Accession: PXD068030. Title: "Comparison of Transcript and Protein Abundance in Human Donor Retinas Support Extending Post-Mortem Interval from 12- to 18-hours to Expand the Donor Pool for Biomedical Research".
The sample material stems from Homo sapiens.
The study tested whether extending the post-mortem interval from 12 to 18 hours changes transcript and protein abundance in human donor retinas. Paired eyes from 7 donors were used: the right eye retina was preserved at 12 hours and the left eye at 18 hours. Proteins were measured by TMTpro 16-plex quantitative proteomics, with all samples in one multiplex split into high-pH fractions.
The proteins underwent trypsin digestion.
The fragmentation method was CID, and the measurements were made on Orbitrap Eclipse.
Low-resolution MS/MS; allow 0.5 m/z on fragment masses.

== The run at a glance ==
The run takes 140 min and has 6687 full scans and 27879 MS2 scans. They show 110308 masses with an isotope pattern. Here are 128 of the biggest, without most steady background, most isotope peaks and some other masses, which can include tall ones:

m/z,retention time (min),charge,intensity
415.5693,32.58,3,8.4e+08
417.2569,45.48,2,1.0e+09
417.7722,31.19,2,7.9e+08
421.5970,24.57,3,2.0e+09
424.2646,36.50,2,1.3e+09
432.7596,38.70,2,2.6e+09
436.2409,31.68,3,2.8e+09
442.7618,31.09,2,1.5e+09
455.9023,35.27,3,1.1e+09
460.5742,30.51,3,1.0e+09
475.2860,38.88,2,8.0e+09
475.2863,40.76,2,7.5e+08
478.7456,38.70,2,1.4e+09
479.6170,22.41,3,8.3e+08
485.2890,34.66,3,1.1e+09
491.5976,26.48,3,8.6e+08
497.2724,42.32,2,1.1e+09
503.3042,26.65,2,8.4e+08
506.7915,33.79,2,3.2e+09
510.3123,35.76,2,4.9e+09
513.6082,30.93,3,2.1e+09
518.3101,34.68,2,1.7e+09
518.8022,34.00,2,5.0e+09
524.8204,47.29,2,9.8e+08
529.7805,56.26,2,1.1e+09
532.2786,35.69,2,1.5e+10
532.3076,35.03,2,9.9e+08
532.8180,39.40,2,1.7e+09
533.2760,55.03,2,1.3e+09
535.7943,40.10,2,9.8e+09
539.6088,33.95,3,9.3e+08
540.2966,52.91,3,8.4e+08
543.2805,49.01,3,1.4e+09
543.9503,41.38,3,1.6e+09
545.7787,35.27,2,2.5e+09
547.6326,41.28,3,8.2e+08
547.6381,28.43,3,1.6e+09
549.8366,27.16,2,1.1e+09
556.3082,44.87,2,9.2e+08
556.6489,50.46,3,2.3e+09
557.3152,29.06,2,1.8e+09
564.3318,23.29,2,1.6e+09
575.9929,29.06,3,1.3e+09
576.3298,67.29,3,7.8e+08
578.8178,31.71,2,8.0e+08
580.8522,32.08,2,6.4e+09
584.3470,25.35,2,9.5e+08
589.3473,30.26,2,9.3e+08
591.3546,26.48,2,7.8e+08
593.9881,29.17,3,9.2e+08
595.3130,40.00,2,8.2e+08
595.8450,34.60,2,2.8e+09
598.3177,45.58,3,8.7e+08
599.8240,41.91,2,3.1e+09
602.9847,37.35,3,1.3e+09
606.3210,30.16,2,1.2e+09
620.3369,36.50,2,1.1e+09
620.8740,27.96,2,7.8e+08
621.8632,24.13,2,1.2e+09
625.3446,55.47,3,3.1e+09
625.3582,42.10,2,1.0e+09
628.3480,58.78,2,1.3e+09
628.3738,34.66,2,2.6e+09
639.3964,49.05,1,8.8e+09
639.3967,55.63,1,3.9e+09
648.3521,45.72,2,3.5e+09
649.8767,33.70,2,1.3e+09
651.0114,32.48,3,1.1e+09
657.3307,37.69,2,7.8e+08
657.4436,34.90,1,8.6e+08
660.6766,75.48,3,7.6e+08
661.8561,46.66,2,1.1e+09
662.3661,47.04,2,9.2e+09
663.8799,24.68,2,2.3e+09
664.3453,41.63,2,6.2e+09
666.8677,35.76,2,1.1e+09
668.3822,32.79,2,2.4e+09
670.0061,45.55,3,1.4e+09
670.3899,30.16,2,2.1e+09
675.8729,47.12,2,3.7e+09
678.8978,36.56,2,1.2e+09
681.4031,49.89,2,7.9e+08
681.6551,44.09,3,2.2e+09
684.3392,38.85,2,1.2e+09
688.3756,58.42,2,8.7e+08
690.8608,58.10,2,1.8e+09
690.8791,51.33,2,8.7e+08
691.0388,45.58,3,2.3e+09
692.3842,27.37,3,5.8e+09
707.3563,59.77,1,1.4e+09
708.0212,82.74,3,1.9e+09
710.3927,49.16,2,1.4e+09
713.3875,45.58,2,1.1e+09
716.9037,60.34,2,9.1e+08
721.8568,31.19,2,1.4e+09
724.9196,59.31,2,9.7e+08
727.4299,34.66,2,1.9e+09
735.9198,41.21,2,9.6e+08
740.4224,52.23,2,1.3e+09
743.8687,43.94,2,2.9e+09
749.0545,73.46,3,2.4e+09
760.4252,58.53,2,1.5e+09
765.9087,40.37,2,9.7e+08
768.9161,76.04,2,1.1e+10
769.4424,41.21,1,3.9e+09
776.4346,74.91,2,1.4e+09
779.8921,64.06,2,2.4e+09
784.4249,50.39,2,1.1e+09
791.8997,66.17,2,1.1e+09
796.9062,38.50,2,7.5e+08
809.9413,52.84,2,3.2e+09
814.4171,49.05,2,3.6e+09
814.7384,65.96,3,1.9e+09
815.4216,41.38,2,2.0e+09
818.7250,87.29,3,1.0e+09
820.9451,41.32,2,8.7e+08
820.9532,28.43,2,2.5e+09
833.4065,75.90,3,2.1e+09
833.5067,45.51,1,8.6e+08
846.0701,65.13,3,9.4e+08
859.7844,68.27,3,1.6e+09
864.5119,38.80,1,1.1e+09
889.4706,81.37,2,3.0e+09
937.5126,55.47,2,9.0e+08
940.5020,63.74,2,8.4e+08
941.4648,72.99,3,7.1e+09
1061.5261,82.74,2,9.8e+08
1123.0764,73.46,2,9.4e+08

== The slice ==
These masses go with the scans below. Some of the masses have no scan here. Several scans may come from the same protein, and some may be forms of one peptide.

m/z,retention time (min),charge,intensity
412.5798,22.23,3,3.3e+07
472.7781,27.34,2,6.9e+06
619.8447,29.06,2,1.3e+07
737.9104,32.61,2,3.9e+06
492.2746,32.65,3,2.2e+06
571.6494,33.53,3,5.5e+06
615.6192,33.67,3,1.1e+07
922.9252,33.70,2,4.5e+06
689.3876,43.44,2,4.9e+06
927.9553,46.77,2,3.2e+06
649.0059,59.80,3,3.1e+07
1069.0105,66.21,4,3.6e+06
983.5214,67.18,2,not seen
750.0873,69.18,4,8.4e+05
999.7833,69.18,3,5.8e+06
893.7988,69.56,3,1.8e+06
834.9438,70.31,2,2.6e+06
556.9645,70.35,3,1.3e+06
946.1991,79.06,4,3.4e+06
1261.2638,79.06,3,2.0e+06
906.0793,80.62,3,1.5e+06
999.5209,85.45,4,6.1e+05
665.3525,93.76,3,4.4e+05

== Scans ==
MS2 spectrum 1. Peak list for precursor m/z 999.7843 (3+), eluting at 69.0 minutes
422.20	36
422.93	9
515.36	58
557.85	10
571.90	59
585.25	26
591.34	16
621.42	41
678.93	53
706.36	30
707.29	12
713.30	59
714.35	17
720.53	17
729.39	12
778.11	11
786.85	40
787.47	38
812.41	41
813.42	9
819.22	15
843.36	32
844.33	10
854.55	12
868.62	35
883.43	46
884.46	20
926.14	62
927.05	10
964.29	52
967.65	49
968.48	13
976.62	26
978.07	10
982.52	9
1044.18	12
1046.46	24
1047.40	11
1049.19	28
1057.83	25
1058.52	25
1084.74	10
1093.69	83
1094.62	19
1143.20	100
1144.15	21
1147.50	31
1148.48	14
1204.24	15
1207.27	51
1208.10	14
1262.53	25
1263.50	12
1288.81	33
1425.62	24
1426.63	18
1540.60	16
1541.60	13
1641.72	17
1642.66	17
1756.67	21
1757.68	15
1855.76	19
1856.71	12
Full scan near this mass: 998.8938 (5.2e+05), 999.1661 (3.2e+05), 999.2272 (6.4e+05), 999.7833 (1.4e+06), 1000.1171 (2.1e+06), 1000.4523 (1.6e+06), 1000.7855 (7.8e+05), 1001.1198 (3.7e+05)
Peptide call: [TMTpro]-GNDDHWIVDTDYDTYAVQYSC[Carbamidomethyl]R
Match confidence: 99%
From: Retinol-binding protein 4 (RBP4, P02753)
Peak labels:
422.20,y3
585.25,y4
713.30,y5
812.41,y6
883.43,y7
1046.46,y8
1147.50,y9
1262.53,y10
1425.62,y11
1540.60,y12
1641.72,y13
1756.67,y14
1855.76,y15
1204.24,y19^2
591.34,b3
706.36,b4
843.36,b5
515.36,b6^2
571.90,b7^2
621.42,b8^2
678.93,b9^2
729.39,b10^2
786.85,b11^2
868.62,b12^2
926.14,b13^2
976.62,b14^2
1057.83,b15^2
1093.69,b16^2
1143.20,b17^2
1207.27,b18^2
1288.81,b19^2
778.11,b11-H2O^2
967.65,b14-H2O^2
1049.19,b15-H2O^2
1084.74,b16-H2O^2
707.29,b4 iso1
714.35,y5 iso1
813.42,y6 iso1
844.33,b5 iso1
884.46,y7 iso1
1047.40,y8 iso1
1148.48,y9 iso1
1263.50,y10 iso1
1426.63,y11 iso1
1541.60,y12 iso1
1642.66,y13 iso1
1757.68,y14 iso1
1856.71,y15 iso1

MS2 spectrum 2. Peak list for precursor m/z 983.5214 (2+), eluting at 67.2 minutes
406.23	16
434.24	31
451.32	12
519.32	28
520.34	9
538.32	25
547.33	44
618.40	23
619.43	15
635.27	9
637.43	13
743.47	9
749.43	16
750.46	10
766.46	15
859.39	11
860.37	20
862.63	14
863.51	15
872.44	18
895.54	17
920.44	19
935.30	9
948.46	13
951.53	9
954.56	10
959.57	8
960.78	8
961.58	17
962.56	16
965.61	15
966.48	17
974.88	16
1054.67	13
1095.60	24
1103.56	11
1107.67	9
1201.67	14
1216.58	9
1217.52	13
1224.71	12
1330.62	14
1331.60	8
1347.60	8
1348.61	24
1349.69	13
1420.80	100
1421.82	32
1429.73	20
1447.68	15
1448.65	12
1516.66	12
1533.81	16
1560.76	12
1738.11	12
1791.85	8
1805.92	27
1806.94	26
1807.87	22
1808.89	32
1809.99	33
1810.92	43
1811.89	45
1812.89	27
Peptide call: [TMTpro]-TLVMLDEQGEQLER selected as M+1
Match confidence: 85%
From: Synaptosomal-associated protein 25 (SNAP25, P60880)
Peak labels:
859.39,y7
1103.56,y9
1216.58,y10
1347.60,y11
406.23,b1
519.32,b2
618.40,b3
749.43,b4
862.63,b5
1420.80,b10
1330.62,y11-NH3
1429.73,y12-NH3
959.57,b6-H2O
1217.52,b8-NH3
520.34,b2 iso1
750.46,b4 iso1
1331.60,y11-NH3 iso1
1421.82,b10 iso1

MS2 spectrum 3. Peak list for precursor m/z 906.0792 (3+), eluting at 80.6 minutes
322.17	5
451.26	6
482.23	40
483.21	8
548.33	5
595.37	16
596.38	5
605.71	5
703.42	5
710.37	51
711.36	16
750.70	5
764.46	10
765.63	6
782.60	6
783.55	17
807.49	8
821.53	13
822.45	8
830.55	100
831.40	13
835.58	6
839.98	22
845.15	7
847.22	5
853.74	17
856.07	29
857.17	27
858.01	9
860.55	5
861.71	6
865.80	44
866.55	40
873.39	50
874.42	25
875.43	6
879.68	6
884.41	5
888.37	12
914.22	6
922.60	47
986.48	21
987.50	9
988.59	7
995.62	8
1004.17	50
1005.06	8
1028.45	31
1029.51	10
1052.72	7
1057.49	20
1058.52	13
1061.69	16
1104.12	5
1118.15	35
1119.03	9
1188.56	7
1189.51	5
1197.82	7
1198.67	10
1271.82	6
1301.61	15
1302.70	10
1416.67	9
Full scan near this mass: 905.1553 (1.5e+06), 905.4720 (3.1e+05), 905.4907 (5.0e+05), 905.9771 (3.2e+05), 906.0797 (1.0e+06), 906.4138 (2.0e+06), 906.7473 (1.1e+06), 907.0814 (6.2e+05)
Peptide call: [TMTpro]-NTDETYC[Carbamidomethyl]IDNEALYDIC[Carbamidomethyl]FR
Match confidence: 99%
From: Tubulin beta-4A chain (TUBB4A, P04350) (or a close relative)
Peak labels:
322.17,y2
482.23,y3
595.37,y4
710.37,y5
873.39,y6
986.48,y7
1057.49,y8
845.15,y13^2
764.46,b4
1028.45,b6
1188.56,b7
1301.61,b8
1416.67,b9
830.55,b11^2
865.80,b12^2
922.60,b13^2
1004.17,b14^2
1061.69,b15^2
1118.15,b16^2
1271.82,b18^2
821.53,b11-H2O^2
483.21,y3 iso1
596.38,y4 iso1
711.36,y5 iso1
765.63,b4 iso1
874.42,y6 iso1
987.50,y7 iso1
1029.51,b6 iso1
1058.52,y8 iso1
1189.51,b7 iso1
1302.70,b8 iso1

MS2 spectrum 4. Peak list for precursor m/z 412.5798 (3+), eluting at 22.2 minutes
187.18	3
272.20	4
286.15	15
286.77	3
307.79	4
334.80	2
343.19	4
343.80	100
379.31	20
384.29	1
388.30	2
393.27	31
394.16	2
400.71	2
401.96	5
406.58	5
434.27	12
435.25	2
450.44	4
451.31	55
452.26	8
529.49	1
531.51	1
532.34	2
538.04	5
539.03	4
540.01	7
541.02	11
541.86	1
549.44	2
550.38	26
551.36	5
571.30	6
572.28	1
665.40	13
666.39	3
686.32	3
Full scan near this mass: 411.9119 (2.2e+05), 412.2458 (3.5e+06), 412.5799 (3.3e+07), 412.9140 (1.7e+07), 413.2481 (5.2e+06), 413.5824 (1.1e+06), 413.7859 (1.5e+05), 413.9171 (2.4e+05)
Peptide call: ERM[Oxidation]RPVK[TMTpro]
Match confidence: 85%
From: Chromodomain-helicase-DNA-binding protein 2 (CHD2, O14647) (or a close relative)
Peak labels:
451.31,y1
550.38,y2
286.15,b2
686.32,b5
343.80,b5^2
393.27,b6^2
434.27,y1-NH3
571.30,b4-H2O
435.25,y1-NH3 iso1
452.26,y1 iso1
551.36,y2 iso1

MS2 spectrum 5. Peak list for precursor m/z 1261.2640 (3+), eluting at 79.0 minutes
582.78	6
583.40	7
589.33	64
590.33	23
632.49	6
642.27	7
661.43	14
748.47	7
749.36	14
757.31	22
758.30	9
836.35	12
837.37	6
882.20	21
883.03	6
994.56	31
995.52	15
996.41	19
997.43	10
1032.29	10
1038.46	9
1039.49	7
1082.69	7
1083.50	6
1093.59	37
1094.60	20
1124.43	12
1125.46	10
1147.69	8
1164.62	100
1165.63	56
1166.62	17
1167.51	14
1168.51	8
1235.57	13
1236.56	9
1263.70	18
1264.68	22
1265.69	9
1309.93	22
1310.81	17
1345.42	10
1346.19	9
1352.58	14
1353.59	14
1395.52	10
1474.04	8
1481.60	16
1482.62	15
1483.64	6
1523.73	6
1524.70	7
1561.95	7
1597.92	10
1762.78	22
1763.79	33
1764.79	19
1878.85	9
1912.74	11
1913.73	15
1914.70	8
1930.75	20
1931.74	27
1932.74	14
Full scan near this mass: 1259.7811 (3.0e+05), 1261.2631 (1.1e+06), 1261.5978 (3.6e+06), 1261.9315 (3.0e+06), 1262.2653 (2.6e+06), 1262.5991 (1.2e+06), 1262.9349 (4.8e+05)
Peptide call: [TMTpro]-VSGISMDVAVPEETGQDPALEVEQC[Carbamidomethyl]SC[Carbamidomethyl]PPGYR
Match confidence: 99%
From: Basement membrane-specific heparan sulfate proteoglycan core protein (HSPG2, P98160)
Peak labels:
589.33,y5
749.36,y6
836.35,y7
996.41,y8
1124.43,y9
1352.58,y11
1481.60,y12
1762.78,y15
882.20,y15^2
1032.29,y18^2
1082.69,y19^2
1309.93,y23^2
1345.42,y24^2
661.43,b4
748.47,b5
994.56,b7
1093.59,b8
1164.62,b9
582.78,b9^2
1263.70,b10
632.49,b10^2
1474.04,b25^2
590.33,y5 iso1
837.37,y7 iso1
995.52,b7 iso1
997.43,y8 iso1
1125.46,y9 iso1
1165.63,b9 iso1
1353.59,y11 iso1
1482.62,y12 iso1

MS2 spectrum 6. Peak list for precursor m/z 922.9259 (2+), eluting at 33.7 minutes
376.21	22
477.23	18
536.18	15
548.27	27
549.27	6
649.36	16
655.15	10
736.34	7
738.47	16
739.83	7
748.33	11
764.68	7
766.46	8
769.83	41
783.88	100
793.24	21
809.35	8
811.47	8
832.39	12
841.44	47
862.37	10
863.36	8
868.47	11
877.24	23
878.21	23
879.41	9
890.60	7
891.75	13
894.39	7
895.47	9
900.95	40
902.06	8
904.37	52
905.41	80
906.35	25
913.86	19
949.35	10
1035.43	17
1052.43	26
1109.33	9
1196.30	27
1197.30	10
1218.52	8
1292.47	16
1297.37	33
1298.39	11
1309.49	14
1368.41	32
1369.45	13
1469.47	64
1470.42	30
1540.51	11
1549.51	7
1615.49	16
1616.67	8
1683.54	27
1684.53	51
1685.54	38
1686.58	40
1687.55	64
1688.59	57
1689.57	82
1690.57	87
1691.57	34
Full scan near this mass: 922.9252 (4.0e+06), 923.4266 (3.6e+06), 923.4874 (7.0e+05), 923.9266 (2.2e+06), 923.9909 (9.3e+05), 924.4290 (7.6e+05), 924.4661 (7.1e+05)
Peptide call: [TMTpro]-ATATSC[Carbamidomethyl]RPC[Carbamidomethyl]PC[Carbamidomethyl]PY
Match confidence: 99%
From: Basement membrane-specific heparan sulfate proteoglycan core protein (HSPG2, P98160)
Peak labels:
536.18,y4
793.24,y6
949.35,y7
1109.33,y8
1196.30,y9
1297.37,y10
1368.41,y11
1469.47,y12
376.21,b1
477.23,b2
548.27,b3
649.36,b4
736.34,b5
1052.43,b7
1309.49,b9
783.88,b11^2
832.39,b12^2
1035.43,b7-NH3
1292.47,b9-NH3
1549.51,b11-NH3
913.86,precursor-H2O^2
549.27,b3 iso1
1197.30,y9 iso1
1298.39,y10 iso1
1369.45,y11 iso1
1470.42,y12 iso1

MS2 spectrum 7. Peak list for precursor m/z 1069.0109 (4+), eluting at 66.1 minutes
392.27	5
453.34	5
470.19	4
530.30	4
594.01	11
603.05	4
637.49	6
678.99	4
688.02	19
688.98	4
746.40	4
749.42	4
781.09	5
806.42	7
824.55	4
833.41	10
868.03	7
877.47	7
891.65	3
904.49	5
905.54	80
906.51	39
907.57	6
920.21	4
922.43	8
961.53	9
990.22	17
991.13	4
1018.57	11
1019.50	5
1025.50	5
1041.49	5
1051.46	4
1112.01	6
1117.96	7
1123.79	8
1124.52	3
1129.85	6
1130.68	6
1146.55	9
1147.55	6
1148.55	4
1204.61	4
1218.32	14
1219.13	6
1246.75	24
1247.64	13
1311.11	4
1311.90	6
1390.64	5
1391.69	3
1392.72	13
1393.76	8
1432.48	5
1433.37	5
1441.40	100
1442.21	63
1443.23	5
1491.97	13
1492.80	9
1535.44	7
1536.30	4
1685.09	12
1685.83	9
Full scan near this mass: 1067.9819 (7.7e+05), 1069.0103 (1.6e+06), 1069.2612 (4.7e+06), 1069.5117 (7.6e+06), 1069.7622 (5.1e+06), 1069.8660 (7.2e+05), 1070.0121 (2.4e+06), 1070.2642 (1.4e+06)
Peptide call: [TMTpro]-SPPYGVPTTSTPYEGPTEEPFSSGGGGSVQGQSSEQLNR
Match confidence: 99%
From: Mitochondrial outer membrane protein SLC25A46 (SLC25A46, Q96AG3)
Peak labels:
530.30,y4
746.40,y6
833.41,y7
961.53,y8
1018.57,y9
1146.55,y10
824.55,y17^2
868.03,y18^2
990.22,y20^2
1218.32,y24^2
1246.75,y25^2
1311.11,y26^2
1441.40,y28^2
1491.97,y29^2
1535.44,y30^2
1685.09,y33^2
392.27,b1
749.42,b4
806.42,b5
905.54,b6
1204.61,b9
877.47,a6
1392.72,b11 or y27^2
906.51,b6 iso1
1019.50,y9 iso1
1147.55,y10 iso1

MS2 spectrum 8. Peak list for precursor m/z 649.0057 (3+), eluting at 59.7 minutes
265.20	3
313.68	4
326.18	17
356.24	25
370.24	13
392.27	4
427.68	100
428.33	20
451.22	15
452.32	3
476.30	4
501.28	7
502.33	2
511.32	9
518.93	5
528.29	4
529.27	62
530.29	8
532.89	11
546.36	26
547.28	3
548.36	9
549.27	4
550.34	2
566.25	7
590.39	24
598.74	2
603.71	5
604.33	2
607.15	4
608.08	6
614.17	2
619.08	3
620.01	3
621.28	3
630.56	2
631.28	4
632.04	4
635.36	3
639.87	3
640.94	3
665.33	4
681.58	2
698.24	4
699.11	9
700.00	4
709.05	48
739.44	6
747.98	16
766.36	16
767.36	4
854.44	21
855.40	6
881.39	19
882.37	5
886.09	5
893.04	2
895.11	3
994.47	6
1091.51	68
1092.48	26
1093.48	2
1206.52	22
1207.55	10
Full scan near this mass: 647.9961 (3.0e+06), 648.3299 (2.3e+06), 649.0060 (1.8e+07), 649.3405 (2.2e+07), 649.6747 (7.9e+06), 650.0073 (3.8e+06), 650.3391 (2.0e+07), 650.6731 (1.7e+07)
Peptide call: [TMTpro]-SHPLDPIDTVDFER
Match confidence: 99%
From: Glutamine--tRNA ligase (QARS1, P47897)
Peak labels:
451.22,y3
566.25,y4
665.33,y5
766.36,y6
881.39,y7
994.47,y8
1091.51,y9
546.36,y9^2
1206.52,y10
603.71,y10^2
709.05,y12^2
392.27,b1
529.27,b2
265.20,b2^2
313.68,b3^2
739.44,b4
370.24,b4^2
854.44,b5
427.68,b5^2
476.30,b6^2
532.89,b7^2
590.39,b8^2
747.98,b11^2
886.09,b13^2
511.32,b2-H2O
501.28,a2
452.32,y3 iso1
530.29,b2 iso1
767.36,y6 iso1
855.40,b5 iso1
882.37,y7 iso1
1092.48,y9 iso1
1207.55,y10 iso1

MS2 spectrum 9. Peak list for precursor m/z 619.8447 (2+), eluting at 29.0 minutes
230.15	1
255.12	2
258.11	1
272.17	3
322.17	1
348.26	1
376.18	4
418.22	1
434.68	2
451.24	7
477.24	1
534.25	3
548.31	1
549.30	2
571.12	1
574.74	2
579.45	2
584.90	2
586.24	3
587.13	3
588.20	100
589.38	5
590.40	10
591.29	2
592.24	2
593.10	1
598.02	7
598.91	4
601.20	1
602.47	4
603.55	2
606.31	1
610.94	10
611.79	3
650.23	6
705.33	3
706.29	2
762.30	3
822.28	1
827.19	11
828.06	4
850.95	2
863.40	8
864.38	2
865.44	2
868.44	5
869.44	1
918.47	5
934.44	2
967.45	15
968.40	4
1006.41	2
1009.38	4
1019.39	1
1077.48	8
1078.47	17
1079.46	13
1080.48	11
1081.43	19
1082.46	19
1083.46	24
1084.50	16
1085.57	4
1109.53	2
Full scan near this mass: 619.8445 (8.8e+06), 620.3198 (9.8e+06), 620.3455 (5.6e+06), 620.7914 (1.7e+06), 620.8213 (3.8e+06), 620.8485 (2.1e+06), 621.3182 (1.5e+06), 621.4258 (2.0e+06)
Peptide call: [TMTpro]-ATGGNYVPR
Match confidence: 90%
From: Tubulin beta-4A chain (TUBB4A, P04350)
Peak labels:
272.17,y2
762.30,y7
863.40,y8
376.18,b1
868.44,b6
967.45,b7
255.12,y2-NH3
610.94,precursor-H2O^2
864.38,y8 iso1
869.44,b6 iso1
968.40,b7 iso1

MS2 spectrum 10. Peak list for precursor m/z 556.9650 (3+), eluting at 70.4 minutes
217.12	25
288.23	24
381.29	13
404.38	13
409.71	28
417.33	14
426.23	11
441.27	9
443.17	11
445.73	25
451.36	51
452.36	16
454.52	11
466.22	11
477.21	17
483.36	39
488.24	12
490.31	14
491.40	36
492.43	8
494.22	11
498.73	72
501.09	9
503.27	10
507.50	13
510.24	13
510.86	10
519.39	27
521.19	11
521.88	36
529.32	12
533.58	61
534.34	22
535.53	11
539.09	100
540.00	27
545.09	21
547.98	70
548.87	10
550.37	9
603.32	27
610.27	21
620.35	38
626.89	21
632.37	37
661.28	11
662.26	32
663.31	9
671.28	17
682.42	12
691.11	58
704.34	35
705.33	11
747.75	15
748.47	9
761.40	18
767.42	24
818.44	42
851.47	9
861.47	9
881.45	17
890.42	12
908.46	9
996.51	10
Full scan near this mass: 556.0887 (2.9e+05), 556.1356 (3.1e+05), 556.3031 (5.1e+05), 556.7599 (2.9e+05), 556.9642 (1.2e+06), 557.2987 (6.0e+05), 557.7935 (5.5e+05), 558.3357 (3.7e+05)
Peptide call: [TMTpro]-DLVEGFTDAEIR
Match confidence: 99%
From: Chromodomain-helicase-DNA-binding protein 2 (CHD2, O14647)
Peak labels:
288.23,y2
417.33,y3
488.24,y4
603.32,y5
704.34,y6
851.47,y7
426.23,y7^2
908.46,y8
519.39,y9^2
632.37,b3
761.40,b4
818.44,b5
483.36,b6^2
533.58,b7^2
626.89,b9^2
691.11,b10^2
705.33,y6 iso1

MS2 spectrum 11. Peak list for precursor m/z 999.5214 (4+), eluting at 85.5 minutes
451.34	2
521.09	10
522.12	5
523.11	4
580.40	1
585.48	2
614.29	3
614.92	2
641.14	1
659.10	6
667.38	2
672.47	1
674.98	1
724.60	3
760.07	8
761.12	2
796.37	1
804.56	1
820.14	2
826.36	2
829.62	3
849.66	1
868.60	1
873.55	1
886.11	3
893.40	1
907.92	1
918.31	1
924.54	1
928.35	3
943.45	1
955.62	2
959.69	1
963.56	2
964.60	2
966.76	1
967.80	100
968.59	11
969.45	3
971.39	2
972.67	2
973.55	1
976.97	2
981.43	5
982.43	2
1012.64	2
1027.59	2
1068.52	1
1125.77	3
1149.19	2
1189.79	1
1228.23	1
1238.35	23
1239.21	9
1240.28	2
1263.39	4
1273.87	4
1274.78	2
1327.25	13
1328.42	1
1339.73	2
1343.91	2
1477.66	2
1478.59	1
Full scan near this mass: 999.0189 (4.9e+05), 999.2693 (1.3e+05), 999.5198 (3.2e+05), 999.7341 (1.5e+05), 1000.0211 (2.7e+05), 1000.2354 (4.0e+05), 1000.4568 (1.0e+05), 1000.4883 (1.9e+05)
Peptide call: [TMTpro]-QVEVIVDTGAMAPGAPQVQAEEAELTVEAGHTATLR selected as M+2
Match confidence: 90%
From: Basement membrane-specific heparan sulfate proteoglycan core protein (HSPG2, P98160)
Peak labels:
826.36,y8
1238.35,y24^2
1273.87,y25^2
972.67,b6
760.07,b12^2
1263.39,b22^2
973.55,b6 iso1

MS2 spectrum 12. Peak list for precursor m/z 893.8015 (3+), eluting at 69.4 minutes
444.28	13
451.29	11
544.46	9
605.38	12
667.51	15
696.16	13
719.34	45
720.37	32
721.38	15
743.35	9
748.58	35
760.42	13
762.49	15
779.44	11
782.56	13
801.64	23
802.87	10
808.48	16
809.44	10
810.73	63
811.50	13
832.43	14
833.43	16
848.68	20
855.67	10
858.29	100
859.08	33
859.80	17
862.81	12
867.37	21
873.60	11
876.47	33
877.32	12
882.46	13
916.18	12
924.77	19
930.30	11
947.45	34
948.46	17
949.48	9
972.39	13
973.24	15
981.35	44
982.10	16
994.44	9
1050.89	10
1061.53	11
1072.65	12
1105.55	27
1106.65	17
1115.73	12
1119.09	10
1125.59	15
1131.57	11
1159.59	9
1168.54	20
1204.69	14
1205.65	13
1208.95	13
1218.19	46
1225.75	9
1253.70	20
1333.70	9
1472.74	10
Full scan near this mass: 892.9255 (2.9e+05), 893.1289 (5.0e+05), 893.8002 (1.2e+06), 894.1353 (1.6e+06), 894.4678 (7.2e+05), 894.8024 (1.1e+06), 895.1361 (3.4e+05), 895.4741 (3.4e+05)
Peptide call: [TMTpro]-IESSSPTVVEGQTLDLN[Deamidated]C[Carbamidomethyl]VVAR
Match confidence: 80%
From: Basement membrane-specific heparan sulfate proteoglycan core protein (HSPG2, P98160), if the peptide is right
Peak labels:
444.28,y4
719.34,y6
832.43,y7
947.45,y8
1131.57,y21^2
808.48,b5
1105.55,b8
1204.69,b9
1333.70,b10
696.16,b11^2
810.73,b13^2
924.77,b15^2
981.35,b16^2
1168.54,b19^2
801.64,b13-H2O^2
858.29,b14-H2O^2
809.44,b5 iso1
948.46,y8 iso1
1106.65,b8 iso1
1205.65,b9 iso1

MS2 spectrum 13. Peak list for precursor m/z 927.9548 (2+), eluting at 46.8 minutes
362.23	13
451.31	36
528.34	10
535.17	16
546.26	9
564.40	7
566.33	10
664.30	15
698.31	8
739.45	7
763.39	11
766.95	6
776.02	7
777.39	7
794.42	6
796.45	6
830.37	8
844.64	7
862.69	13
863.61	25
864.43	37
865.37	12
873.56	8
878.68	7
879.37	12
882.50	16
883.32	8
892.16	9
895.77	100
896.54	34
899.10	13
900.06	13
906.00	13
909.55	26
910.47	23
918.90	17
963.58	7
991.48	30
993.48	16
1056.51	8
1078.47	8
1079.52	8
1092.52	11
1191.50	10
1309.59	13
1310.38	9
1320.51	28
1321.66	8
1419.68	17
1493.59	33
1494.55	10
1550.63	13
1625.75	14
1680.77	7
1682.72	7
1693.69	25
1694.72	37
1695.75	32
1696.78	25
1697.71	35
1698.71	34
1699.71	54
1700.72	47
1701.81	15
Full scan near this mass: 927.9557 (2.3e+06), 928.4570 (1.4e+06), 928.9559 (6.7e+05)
Peptide call: [TMTpro]-GPSGC[Carbamidomethyl]VESLEVTC[Carbamidomethyl]R
Match confidence: 99%
From: Glutamine--tRNA ligase (QARS1, P47897)
Peak labels:
535.17,y4
664.30,y5
777.39,y6
864.43,y7
993.48,y8
1092.52,y9
1309.59,y11
1493.59,y13
362.23,b1
546.26,b3
763.39,b5
991.48,b7
1078.47,b8
1191.50,b9
1320.51,b10
1419.68,b11
1680.77,b13
528.34,b3-H2O
963.58,a7
918.90,precursor-H2O^2
865.37,y7 iso1
1321.66,b10 iso1
1494.55,y13 iso1

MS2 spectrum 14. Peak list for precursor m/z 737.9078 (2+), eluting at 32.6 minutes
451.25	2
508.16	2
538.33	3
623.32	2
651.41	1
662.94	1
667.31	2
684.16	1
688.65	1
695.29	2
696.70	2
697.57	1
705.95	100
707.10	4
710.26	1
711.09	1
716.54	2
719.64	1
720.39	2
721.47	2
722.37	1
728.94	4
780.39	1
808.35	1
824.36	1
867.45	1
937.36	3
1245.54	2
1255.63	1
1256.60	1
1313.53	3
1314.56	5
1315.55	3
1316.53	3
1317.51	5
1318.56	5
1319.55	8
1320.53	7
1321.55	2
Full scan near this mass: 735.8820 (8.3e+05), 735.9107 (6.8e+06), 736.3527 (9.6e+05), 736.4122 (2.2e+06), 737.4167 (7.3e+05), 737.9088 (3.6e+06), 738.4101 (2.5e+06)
Peptide call: [TMTpro]-EM[Oxidation]NLESK[TMTpro]
Match confidence: 90%
From: Zinc finger protein 512 (ZNF512, Q96ME7)
Peak labels:
451.25,y1
538.33,y2
808.35,b4
937.36,b5
728.94,precursor-H2O^2

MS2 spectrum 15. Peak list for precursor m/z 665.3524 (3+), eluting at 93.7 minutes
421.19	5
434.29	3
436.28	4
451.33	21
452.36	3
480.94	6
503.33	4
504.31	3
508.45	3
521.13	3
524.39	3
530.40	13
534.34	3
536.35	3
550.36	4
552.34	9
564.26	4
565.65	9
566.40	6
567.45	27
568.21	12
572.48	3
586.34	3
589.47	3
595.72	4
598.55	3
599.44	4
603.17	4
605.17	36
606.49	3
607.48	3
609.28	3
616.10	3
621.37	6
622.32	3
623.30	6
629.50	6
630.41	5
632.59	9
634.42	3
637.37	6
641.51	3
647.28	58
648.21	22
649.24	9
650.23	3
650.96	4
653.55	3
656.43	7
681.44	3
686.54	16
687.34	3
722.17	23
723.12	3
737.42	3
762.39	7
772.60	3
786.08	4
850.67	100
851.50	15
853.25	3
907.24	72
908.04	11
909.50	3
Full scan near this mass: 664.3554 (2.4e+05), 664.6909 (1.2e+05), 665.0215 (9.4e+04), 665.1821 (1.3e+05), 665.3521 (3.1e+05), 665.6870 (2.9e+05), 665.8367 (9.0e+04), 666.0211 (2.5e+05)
Peptide call: [TMTpro]-EPQTEAVAQLAQELY
Match confidence: 60%
From: Calcium-binding protein 39 (CAB39, Q9Y376), if the peptide is right
Peak labels:
552.34,y4
623.30,y5
434.29,b1
530.40,b7^2
565.65,b8^2
686.54,b10^2
722.17,b11^2
850.67,b13^2
907.24,b14^2

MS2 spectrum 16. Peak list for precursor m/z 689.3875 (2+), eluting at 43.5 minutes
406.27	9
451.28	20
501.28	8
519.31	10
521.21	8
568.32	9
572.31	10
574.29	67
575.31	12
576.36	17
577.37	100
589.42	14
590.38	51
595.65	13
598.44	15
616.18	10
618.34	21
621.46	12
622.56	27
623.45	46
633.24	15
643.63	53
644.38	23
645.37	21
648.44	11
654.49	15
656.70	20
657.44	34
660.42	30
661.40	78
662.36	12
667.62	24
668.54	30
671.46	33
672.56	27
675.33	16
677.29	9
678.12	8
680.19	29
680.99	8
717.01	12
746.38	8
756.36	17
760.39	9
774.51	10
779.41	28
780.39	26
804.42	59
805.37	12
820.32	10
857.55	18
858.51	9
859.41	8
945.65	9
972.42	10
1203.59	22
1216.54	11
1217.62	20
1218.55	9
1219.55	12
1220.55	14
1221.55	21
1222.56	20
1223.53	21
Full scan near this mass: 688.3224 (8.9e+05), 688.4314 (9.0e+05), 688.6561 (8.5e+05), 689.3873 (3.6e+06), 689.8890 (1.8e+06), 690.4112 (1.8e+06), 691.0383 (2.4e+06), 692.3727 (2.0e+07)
Peptide call: [TMTpro]-TLVADVNADR
Match confidence: 98%
From: Gamma-interferon-inducible protein 16 (IFI16, Q16666)
Peak labels:
574.29,y5
760.39,y7
972.42,y9
406.27,b1
519.31,b2
618.34,b3
804.42,b5
1203.59,b9
501.28,b2-H2O
671.46,b4-H2O
590.38,a3
661.40,a4
680.19,precursor-H2O^2
575.31,y5 iso1
805.37,b5 iso1

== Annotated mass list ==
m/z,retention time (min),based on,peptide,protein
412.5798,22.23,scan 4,ERM[Oxidation]RPVK[TMTpro],CHD2 (or a close relative)
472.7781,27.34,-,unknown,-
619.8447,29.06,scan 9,[TMTpro]-ATGGNYVPR,TUBB4A
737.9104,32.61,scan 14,[TMTpro]-EM[Oxidation]NLESK[TMTpro],ZNF512
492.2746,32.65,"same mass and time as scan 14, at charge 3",[TMTpro]-EM[Oxidation]NLESK[TMTpro],ZNF512
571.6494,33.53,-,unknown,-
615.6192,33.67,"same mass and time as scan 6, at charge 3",[TMTpro]-ATATSC[Carbamidomethyl]RPC[Carbamidomethyl]PC[Carbamidomethyl]PY,HSPG2
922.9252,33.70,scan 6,[TMTpro]-ATATSC[Carbamidomethyl]RPC[Carbamidomethyl]PC[Carbamidomethyl]PY,HSPG2
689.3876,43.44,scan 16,[TMTpro]-TLVADVNADR,IFI16
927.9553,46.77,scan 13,[TMTpro]-GPSGC[Carbamidomethyl]VESLEVTC[Carbamidomethyl]R,QARS1
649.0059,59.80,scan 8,[TMTpro]-SHPLDPIDTVDFER,QARS1
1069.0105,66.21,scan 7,[TMTpro]-SPPYGVPTTSTPYEGPTEEPFSSGGGGSVQGQSSEQLNR,SLC25A46
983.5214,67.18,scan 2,[TMTpro]-TLVMLDEQGEQLER selected as M+1,SNAP25
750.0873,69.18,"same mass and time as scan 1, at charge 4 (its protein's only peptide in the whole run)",[TMTpro]-GNDDHWIVDTDYDTYAVQYSC[Carbamidomethyl]R,RBP4 (rests on one peptide)
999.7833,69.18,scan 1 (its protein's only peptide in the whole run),[TMTpro]-GNDDHWIVDTDYDTYAVQYSC[Carbamidomethyl]R,RBP4 (rests on one peptide)
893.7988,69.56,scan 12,[TMTpro]-IESSSPTVVEGQTLDLN[Deamidated]C[Carbamidomethyl]VVAR (uncertain),"HSPG2, if the peptide is right"
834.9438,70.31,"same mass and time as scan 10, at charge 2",[TMTpro]-DLVEGFTDAEIR,CHD2
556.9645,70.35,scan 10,[TMTpro]-DLVEGFTDAEIR,CHD2
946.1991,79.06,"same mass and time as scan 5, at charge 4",[TMTpro]-VSGISMDVAVPEETGQDPALEVEQC[Carbamidomethyl]SC[Carbamidomethyl]PPGYR,HSPG2
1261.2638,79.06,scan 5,[TMTpro]-VSGISMDVAVPEETGQDPALEVEQC[Carbamidomethyl]SC[Carbamidomethyl]PPGYR,HSPG2
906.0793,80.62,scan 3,[TMTpro]-NTDETYC[Carbamidomethyl]IDNEALYDIC[Carbamidomethyl]FR,TUBB4A (or a close relative)
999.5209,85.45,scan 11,[TMTpro]-QVEVIVDTGAMAPGAPQVQAEEAELTVEAGHTATLR selected as M+2,HSPG2
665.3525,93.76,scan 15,[TMTpro]-EPQTEAVAQLAQELY (uncertain),"CAB39, if the peptide is right"

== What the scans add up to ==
- Scans 3 and 9: 2 peptides of Tubulin beta-4A chain (TUBB4A, P04350). These scans cover residues 54-62 and 195-213 of its 444 residues. 1 of the peptides could also come from a close relative.
- Scans 4 and 10: 2 peptides of Chromodomain-helicase-DNA-binding protein 2 (CHD2, O14647). These scans cover residues 1126-1137 and 1474-1480 of its 1828 residues. 1 of the peptides could also come from a close relative.
- Scans 5, 6 and 11: 3 peptides of Basement membrane-specific heparan sulfate proteoglycan core protein (HSPG2, P98160). These scans cover residues 806-818, 1102-1133 and 3197-3232 of its 4391 residues. Scan 12 may belong here too.
- Scans 8 and 13: 2 peptides of Glutamine--tRNA ligase (QARS1, P47897). These scans cover residues 96-109 and 653-666 of its 775 residues.